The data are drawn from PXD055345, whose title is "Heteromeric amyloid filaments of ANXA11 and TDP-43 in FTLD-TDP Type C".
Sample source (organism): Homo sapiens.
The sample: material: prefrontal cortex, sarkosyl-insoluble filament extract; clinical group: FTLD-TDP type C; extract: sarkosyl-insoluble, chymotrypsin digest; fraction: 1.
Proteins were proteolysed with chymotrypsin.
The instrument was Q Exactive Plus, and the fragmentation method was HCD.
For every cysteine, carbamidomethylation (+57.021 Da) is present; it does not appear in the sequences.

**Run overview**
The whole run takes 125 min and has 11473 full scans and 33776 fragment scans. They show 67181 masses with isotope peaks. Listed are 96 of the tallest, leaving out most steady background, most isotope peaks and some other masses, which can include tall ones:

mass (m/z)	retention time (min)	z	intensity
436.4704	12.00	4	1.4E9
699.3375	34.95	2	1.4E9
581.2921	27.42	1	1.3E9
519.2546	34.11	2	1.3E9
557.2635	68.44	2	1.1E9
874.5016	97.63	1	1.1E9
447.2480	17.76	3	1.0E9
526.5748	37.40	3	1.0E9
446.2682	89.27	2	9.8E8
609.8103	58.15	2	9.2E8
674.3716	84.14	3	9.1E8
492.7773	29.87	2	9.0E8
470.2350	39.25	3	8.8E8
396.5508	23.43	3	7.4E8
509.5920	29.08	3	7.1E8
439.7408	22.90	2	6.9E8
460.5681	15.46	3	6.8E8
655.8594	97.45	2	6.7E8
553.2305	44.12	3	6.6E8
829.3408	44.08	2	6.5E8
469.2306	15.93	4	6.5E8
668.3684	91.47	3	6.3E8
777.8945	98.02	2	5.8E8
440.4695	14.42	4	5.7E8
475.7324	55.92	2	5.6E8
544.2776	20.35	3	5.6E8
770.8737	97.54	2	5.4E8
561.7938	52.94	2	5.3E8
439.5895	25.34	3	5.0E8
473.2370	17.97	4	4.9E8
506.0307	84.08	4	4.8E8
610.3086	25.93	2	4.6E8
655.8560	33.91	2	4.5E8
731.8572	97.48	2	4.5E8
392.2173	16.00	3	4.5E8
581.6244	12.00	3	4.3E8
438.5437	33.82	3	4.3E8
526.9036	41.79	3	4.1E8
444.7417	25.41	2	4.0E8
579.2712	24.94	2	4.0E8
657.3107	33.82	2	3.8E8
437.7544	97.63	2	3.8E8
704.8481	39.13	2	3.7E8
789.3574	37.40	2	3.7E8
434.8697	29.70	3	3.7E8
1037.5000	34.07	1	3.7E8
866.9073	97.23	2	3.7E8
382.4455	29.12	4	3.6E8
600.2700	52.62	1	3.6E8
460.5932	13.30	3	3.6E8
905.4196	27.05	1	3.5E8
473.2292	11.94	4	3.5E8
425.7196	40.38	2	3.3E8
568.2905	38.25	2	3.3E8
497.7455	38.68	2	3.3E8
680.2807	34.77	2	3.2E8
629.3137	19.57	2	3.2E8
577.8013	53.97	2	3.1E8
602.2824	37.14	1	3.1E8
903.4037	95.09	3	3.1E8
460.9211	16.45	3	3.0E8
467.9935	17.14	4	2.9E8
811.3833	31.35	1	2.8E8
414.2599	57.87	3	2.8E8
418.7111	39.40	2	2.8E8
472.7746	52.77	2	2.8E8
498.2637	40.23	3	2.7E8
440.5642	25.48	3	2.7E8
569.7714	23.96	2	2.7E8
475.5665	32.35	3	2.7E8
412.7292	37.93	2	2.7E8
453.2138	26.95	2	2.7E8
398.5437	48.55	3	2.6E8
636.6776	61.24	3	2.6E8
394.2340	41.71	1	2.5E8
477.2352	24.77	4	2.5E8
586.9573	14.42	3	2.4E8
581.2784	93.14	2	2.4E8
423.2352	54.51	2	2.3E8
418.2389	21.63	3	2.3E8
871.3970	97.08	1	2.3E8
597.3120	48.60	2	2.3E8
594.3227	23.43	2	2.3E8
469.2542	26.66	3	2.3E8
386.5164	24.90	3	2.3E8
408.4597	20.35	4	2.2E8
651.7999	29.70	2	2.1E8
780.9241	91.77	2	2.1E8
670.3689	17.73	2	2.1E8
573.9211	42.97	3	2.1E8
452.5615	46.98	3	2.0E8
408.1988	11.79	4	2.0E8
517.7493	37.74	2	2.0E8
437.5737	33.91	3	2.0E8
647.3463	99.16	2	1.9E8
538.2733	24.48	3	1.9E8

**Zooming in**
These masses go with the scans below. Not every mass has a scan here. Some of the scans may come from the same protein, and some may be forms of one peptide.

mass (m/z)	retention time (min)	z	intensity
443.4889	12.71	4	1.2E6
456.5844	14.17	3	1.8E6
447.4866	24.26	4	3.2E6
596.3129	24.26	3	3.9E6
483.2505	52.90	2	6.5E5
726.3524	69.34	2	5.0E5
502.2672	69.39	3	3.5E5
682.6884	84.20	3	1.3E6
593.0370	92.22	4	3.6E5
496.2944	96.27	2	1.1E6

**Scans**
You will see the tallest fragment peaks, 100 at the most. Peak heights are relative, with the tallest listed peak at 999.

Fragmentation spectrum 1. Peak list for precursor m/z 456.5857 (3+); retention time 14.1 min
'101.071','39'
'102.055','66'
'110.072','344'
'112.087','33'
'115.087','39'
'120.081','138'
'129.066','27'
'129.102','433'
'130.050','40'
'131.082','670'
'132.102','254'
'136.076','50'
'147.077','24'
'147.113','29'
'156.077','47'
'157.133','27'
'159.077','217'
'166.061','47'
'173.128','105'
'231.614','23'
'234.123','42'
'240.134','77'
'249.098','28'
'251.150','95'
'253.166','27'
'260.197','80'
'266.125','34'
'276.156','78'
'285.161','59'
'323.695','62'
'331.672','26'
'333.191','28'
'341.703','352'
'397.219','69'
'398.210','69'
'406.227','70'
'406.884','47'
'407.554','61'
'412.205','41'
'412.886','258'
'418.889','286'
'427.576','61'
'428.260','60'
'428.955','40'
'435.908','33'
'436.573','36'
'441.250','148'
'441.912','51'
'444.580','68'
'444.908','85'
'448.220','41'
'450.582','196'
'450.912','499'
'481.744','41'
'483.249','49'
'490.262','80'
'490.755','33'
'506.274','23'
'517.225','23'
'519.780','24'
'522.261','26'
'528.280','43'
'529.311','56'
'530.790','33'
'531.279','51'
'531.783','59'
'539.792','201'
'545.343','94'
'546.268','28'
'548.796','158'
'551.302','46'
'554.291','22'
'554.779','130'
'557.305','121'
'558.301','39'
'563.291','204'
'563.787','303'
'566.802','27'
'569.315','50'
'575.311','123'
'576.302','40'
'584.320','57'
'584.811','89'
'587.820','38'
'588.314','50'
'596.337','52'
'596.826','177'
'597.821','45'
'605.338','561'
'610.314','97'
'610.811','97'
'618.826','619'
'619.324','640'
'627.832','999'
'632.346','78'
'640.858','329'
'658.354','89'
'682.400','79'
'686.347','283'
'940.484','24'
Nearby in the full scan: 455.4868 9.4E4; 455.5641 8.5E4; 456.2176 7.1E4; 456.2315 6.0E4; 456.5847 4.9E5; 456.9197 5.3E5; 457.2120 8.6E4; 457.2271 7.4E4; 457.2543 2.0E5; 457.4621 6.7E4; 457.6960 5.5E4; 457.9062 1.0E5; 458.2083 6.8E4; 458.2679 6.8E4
Sequences that fit:
1. SALREEHREKL [0.99]
Source protein: Hepatocyte growth factor-regulated tyrosine kinase substrate (HGS, O14964)
Assignments: a2 = 131.08; b10^2+ M+1 = 619.32; b10^2+ = 618.83; y9^2+ = 605.34; precursor-17^3+ = 450.91; y5^2+ = 341.70; imm(H) = 110.07; y10^2+ = 640.86; b6 = 686.35; y1 = 132.10; b2 = 159.08; y8-18^2+ = 539.79; precursor-18^3+ = 450.58; y9-17^2+ = 596.83; y8^2+ = 548.80; b9^2+ = 554.78; b5 = 557.31; b10-17^2+ M+1 = 610.81; b10-17^2+ = 610.31; y4 = 545.34; a6 = 658.35; y2 = 260.20; b8^2+ = 490.26; y5 = 682.40; y10-17^2+ = 632.35; y6^2+ = 406.23; y6-18^2+ = 397.22; imm(E) = 102.06; y10^3+ = 427.58; b4 = 428.26; a5 = 529.31; y9-18^2+ = 596.34; int(HREK) = 551.30; int(LREE) = 528.28; b7^2+ = 412.21; b8-17^2+ = 481.74; imm(R-17) = 112.09; b9-17^2+ = 546.27; y5-17^2+ = 333.19; y7 = 940.48

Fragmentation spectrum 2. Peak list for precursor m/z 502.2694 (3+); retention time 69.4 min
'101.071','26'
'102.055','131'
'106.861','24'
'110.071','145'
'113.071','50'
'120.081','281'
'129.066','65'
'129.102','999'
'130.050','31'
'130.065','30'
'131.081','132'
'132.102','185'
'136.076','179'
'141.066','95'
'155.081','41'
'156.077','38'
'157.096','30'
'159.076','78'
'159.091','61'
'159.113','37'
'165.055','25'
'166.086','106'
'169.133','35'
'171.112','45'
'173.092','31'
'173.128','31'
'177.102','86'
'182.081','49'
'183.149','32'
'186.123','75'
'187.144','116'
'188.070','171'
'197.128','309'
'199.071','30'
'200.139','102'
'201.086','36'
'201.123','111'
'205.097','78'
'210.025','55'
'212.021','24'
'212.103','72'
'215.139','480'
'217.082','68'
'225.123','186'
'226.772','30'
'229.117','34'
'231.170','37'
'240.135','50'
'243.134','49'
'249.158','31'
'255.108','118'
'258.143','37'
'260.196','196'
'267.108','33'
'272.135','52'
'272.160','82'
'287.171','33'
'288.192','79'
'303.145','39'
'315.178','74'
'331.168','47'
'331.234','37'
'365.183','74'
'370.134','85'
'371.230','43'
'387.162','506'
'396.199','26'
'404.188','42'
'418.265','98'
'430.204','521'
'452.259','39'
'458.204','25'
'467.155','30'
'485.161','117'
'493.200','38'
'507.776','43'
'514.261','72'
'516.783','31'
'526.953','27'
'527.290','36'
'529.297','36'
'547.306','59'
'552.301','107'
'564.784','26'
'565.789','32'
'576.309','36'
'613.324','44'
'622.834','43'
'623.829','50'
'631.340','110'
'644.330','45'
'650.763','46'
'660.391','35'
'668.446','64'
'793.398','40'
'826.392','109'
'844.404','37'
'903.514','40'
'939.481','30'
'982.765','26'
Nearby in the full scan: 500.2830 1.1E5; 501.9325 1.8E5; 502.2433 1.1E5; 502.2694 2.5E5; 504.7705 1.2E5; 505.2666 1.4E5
Sequences that fit:
1. ELGTAEKDLESAKL selected as M+1 [0.99]
Source protein: Rap1 GTPase-GDP dissociation stimulator 1 (RAP1GDS1, P52306)
Assignments: a2 = 215.14; y2 = 260.20; b2-18 = 225.12; y1 = 132.10; a1 = 102.06; y4-17^2+ = 201.12; y12^2+ = 631.34; b8-18 = 826.39; y10^2+ = 552.30; y4 = 418.27; a3 = 272.16; y5 = 547.31; b2 = 243.13; y9-18^2+ = 507.78; y8 = 903.51; y8^2+ = 452.26; b8 = 844.40; y3 = 331.23; y5-18 = 529.30; y6 = 660.39; int(SAK) = 287.17; y9^2+ = 516.78; b9-18 = 939.48

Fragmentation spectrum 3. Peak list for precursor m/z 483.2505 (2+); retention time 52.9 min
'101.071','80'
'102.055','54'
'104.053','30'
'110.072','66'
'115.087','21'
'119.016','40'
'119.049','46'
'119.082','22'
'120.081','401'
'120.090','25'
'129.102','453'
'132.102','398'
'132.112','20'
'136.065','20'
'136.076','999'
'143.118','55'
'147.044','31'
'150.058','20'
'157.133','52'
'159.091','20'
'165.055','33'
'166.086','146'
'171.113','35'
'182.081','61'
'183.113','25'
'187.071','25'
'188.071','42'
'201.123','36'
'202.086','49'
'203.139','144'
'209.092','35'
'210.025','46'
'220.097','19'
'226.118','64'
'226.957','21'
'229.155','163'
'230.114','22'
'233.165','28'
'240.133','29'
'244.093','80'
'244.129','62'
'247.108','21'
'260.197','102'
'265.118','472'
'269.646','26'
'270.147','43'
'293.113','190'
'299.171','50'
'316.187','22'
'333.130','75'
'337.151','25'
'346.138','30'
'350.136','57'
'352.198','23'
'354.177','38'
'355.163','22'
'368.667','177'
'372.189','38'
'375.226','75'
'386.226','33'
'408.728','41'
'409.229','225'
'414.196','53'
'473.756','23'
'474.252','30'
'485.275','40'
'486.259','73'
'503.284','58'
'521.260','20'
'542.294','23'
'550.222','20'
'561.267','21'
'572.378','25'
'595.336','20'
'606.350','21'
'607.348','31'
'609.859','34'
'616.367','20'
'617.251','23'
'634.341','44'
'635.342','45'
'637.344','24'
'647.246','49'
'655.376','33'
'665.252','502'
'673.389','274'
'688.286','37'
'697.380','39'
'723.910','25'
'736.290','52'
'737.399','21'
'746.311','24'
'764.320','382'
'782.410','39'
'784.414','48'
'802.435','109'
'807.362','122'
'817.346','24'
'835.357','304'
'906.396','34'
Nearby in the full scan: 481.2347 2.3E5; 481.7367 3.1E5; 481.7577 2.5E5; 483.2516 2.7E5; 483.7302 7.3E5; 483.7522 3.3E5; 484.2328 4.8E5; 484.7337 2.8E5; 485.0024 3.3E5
Sequences that fit:
1. YEGLQDKL [0.99]
Source protein: Hepatocyte growth factor-regulated tyrosine kinase substrate (HGS, O14964)
Assignments: imm(Y) = 136.08; a2 = 265.12; y1 = 132.10; y6 = 673.39; b2 = 293.11; y7 = 802.44; y2 = 260.20; imm(Q) = 101.07; y3 = 375.23; y4-17 = 486.26; y4 = 503.28; b3 = 350.14; imm(E) = 102.06; int(GLQD) = 414.20; int(GLQ) = 299.17; y7-18 = 784.41; y4-18 = 485.28; int(QDK) = 372.19; y6-18 = 655.38; y5 = 616.37

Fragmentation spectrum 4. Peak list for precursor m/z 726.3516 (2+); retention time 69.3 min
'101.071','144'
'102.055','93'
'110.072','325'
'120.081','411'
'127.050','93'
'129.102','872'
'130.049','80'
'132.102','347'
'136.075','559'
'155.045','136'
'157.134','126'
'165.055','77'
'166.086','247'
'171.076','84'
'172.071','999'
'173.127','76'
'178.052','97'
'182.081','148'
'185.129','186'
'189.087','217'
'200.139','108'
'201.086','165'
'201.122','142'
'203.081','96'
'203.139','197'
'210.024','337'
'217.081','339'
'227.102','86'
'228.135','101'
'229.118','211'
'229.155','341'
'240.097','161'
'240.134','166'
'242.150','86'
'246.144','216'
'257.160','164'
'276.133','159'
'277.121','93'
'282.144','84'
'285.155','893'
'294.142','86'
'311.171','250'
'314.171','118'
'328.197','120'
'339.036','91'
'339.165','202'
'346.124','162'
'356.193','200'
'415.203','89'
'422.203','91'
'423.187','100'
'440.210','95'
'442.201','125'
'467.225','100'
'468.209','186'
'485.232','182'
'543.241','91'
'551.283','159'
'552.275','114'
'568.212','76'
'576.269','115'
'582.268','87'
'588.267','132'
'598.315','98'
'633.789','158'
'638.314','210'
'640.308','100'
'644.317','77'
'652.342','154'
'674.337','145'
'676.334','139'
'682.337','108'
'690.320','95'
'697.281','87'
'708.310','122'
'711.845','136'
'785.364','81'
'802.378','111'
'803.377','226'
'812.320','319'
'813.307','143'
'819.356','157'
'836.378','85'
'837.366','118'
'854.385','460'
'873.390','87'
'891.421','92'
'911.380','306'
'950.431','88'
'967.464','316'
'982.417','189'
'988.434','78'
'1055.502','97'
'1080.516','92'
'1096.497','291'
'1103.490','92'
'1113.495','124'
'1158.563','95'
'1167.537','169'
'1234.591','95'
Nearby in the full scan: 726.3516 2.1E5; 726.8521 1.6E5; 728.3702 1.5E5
Sequences that fit:
1. GNLAELESSKEQF [0.99]
Source protein: Rap1 GTPase-GDP dissociation stimulator 1 (RAP1GDS1, P52306)
Assignments: b2 = 172.07; b3 = 285.16; y7 = 854.39; imm(F) = 120.08; y8 = 967.46; y9 = 1096.50; y1 = 166.09; y5 = 638.31; b4-17 = 339.17; b4 = 356.19; b5-17 = 468.21; b5 = 485.23; y10 = 1167.54; a3 = 257.16; y2-18 = 276.13; y4 = 551.28; imm(Q) = 101.07; b2-17 = 155.05; y6-17 = 708.31; a4 = 328.20; y7-17 = 837.37; int(LAE) = 314.17; y3 = 423.19; b5-18 = 467.23; b6 = 598.32; b11 = 1158.56; y2-17 = 277.12; imm(E) = 102.06; y8-17 = 950.43; y2 = 294.14; y7-18 = 836.38

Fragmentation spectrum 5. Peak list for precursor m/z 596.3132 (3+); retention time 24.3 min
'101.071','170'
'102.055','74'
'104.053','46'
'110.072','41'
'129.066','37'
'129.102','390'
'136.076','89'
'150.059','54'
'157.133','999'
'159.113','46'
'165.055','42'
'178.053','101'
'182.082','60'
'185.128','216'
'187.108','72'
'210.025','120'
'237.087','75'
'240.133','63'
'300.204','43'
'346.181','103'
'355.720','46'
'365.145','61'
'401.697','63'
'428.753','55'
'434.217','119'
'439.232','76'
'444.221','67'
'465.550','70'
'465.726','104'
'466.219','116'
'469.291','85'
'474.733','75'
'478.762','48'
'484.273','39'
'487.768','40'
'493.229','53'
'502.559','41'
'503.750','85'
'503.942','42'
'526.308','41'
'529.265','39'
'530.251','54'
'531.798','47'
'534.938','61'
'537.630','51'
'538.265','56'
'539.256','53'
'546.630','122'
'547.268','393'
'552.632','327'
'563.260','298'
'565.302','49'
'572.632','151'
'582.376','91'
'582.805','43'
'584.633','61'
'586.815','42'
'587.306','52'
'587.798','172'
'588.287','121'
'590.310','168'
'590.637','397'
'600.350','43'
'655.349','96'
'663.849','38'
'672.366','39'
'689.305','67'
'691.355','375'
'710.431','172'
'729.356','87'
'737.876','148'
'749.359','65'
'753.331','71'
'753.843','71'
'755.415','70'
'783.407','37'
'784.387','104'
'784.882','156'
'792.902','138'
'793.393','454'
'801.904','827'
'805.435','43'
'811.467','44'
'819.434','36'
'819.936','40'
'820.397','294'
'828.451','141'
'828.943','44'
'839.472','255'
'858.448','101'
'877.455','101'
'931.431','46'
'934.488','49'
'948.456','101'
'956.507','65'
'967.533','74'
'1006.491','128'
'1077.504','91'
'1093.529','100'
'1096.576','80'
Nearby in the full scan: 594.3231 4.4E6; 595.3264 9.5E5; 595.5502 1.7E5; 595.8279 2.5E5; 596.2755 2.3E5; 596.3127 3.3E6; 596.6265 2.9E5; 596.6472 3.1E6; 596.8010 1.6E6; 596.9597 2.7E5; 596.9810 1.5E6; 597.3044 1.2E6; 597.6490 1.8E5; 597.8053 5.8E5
Sequences that fit:
1. AIQRLQEQEKERQM [0.99]
Source protein: Hepatocyte growth factor-regulated tyrosine kinase substrate (HGS, O14964)
Assignments: a2 = 157.13; y12^2+ = 801.90; y12-17^2+ = 793.39; precursor-17^3+ = 590.64; y5 = 691.36; y4 = 563.26; y6 = 820.40; b7 = 839.47; b2 = 185.13; b6 = 710.43; imm(Q) = 101.07; precursor-18^3+ = 590.31; y13^3+ = 572.63; y11^2+ = 737.88; y12-18^2+ = 792.90; y3 = 434.22; y7-17^2+ = 466.22; y7-18^2+ = 465.73; y5^2+ = 346.18; y7 = 948.46; y13^2+ = 858.45; y8 = 1077.50; b5 = 582.38; y11-17^2+ = 729.36; b4 = 469.29; b9 = 1096.58; y7^2+ = 474.73; b8 = 967.53; imm(E) = 102.06; b12^2+ = 755.42; y6-18^2+ = 401.70; y12^3+ = 534.94; y1 = 150.06; y8-18^2+ = 530.25; y8^2+ = 539.26; b6^2+ = 355.72; y7-17 = 931.43; imm(M) = 104.05; int(QRLQ) = 526.31; b13^2+ M+1 = 819.94; b8^2+ = 484.27; b13^2+ = 819.43

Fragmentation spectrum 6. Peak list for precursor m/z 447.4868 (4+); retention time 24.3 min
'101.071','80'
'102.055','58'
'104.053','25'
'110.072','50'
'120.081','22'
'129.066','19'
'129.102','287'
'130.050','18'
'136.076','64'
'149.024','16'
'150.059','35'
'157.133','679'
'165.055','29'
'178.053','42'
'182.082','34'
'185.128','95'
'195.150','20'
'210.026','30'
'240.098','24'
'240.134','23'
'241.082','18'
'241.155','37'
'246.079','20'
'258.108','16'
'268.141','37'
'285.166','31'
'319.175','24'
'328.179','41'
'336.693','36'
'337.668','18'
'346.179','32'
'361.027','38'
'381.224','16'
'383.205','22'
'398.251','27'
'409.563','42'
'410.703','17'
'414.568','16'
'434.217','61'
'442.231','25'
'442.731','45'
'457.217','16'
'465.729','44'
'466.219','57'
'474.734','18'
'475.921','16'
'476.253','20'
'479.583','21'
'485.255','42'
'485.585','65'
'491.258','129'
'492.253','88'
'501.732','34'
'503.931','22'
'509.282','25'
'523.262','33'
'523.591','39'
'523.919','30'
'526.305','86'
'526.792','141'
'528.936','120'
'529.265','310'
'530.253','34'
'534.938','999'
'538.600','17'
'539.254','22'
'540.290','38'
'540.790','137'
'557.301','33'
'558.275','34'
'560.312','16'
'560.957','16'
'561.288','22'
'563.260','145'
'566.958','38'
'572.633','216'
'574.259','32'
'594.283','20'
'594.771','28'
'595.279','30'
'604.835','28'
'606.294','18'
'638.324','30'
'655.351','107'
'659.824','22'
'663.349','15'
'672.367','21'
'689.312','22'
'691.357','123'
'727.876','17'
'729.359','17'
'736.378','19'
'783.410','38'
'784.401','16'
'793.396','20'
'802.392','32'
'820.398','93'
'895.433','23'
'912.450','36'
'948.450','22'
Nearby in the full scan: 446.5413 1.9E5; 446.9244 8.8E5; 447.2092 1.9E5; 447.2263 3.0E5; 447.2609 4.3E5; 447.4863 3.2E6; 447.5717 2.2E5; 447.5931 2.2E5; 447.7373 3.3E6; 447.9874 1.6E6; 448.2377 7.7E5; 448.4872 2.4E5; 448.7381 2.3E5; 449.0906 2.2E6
Same neutral mass as scan 5, at another charge and at about the same time. Recurring here: that scan's y5, y5^2+, y6, y7, y7^2+, y8^2+, y12^3+ and y13^3+.
Sequences that fit:
1. AIQRLQEQEKERQM [0.99]
Source protein: Hepatocyte growth factor-regulated tyrosine kinase substrate (HGS, O14964)
Assignments: y12^3+ = 534.94; a2 = 157.13; y13^3+ = 572.63; y4 = 563.26; y5 = 691.36; b2 = 185.13; y6 = 820.40; y11^3+ = 492.25; imm(Q) = 101.07; y3 = 434.22; imm(E) = 102.06; y7-17^2+ = 466.22; y7-18^2+ = 465.73; y1 = 150.06; y8-18^2+ = 530.25; y6-18 = 802.39; y5^2+ = 346.18; int(QR) = 285.17; y9-17^2+ = 594.77; int(IQR) = 398.25; imm(M) = 104.05; int(QE-18) = 240.10; y8^2+ = 539.25; y10^2+ = 659.82; y7 = 948.45; y9-18^2+ = 594.28; y12-17^2+ = 793.40; y5-17^2+ = 337.67; y7^2+ = 474.73; y6^2+ = 410.70; y11-17^2+ = 729.36; int(QE) = 258.11

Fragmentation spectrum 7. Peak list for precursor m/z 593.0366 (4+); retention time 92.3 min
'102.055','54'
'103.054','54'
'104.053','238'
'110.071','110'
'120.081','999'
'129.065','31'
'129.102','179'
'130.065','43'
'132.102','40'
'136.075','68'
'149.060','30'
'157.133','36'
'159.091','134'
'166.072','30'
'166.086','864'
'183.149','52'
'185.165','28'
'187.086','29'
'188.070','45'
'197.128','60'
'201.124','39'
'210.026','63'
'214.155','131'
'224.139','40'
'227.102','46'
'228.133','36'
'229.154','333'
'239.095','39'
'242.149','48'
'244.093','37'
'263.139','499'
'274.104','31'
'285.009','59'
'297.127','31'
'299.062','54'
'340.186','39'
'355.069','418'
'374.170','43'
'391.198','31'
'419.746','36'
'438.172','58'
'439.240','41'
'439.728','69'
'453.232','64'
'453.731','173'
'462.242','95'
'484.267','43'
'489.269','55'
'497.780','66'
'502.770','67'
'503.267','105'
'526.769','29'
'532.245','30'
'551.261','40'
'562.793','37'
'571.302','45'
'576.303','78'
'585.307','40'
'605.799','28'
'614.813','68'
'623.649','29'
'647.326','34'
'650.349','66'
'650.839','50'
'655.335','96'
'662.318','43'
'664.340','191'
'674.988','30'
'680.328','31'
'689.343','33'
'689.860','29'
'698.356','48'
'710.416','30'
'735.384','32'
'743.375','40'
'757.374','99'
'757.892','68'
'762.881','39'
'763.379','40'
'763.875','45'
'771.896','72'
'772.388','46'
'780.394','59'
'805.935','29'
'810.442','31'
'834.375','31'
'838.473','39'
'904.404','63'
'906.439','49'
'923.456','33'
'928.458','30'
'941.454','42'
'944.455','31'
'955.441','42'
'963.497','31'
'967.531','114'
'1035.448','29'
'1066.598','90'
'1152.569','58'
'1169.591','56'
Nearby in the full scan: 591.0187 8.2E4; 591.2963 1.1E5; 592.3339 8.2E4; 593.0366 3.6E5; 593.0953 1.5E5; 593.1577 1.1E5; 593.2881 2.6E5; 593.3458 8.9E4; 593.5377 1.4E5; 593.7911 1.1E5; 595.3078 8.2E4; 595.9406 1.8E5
Sequences that fit:
1. QIMKVEGHVFPEFKESDAMF [0.90]
Source protein: Hepatocyte growth factor-regulated tyrosine kinase substrate (HGS, O14964)
Assignments: imm(F) = 120.08; y1 = 166.09; imm(M) = 104.05; b8-17^2+ = 453.73; a2 = 214.16; imm(H) = 110.07; b9-17^2+ = 503.27; b8^2+ = 462.24; b10-18^2+ = 576.30; b13^2+ = 771.90; b9-18^2+ = 502.77; b8-18^2+ = 453.23; imm(E) = 102.06; b8-17 = 906.44; b2 = 242.15; b12^2+ = 698.36; int(PE) = 227.10; b13-17^2+ M+1 = 763.88; int(FPE) = 374.17; b2-18 = 224.14; b13-17^2+ = 763.38; b10^2+ = 585.31; b13-18^2+ = 762.88; y2 = 297.13; int(SDA) = 274.10

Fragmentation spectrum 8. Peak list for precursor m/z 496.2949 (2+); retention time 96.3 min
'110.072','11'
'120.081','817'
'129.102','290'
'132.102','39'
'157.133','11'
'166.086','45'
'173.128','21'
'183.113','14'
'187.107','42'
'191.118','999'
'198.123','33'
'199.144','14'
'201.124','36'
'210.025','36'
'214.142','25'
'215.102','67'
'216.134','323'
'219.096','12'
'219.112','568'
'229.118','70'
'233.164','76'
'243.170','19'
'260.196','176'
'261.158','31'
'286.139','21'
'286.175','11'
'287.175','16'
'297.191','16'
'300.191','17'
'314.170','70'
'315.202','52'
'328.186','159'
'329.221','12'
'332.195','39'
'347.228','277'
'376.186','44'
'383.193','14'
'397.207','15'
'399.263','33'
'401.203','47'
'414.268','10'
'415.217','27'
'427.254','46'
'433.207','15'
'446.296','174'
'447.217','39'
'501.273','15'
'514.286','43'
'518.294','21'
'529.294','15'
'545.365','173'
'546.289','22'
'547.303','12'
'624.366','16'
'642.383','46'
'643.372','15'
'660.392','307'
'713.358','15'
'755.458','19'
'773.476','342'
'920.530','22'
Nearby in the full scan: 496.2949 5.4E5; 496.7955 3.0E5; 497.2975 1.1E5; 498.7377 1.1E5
Sequences that fit:
1. AFLDVVSKL [0.99]
Source protein: Rap1 GTPase-GDP dissociation stimulator 1 (RAP1GDS1, P52306)
Assignments: a2 = 191.12; imm(F) = 120.08; b2 = 219.11; y7 = 773.48; int(SK) = 216.13; y6 = 660.39; y3 = 347.23; y2 = 260.20; y4 = 446.30; y5 = 545.37; int(LDV) = 328.19; int(FL-28) = 233.16; int(DVV) = 314.17; int(LD) = 229.12; int(DV) = 215.10; int(VSK) = 315.20; int(DVVS) = 401.20; int(LDVV) = 427.25; y6-18 = 642.38; int(FLD) = 376.19; int(VS) = 187.11; y1 = 132.10; b3 = 332.20; int(LD-28) = 201.12; int(SK-18) = 198.12; int(FL) = 261.16; b5 = 546.29; a5 = 518.29; y7-18 = 755.46; y2-17 = 243.17; int(VSK-18) = 297.19; int(VV) = 199.14; y3-18 = 329.22; int(VVS) = 286.18; int(VVSK) = 414.27

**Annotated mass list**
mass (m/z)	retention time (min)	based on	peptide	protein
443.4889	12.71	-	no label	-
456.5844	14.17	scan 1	SALREEHREKL	HGS
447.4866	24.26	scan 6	AIQRLQEQEKERQM	HGS
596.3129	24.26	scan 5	AIQRLQEQEKERQM	HGS
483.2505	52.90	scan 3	YEGLQDKL	HGS
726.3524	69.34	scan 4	GNLAELESSKEQF	RAP1GDS1
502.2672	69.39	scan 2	ELGTAEKDLESAKL selected as M+1	RAP1GDS1
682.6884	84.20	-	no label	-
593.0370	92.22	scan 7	QIMKVEGHVFPEFKESDAMF	HGS
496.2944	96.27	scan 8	AFLDVVSKL	RAP1GDS1

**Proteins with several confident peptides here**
- Scans 1, 3, 5, 6 and 7: 4 peptides of Hepatocyte growth factor-regulated tyrosine kinase substrate (HGS, O14964). These scans cover residues 133-152, 467-474, 485-495 and 532-545 of its 777 residues.
- Scans 2, 4 and 8: 3 peptides of Rap1 GTPase-GDP dissociation stimulator 1 (RAP1GDS1, P52306). These scans cover residues 207-219, 521-534 and 576-584 of its 607 residues.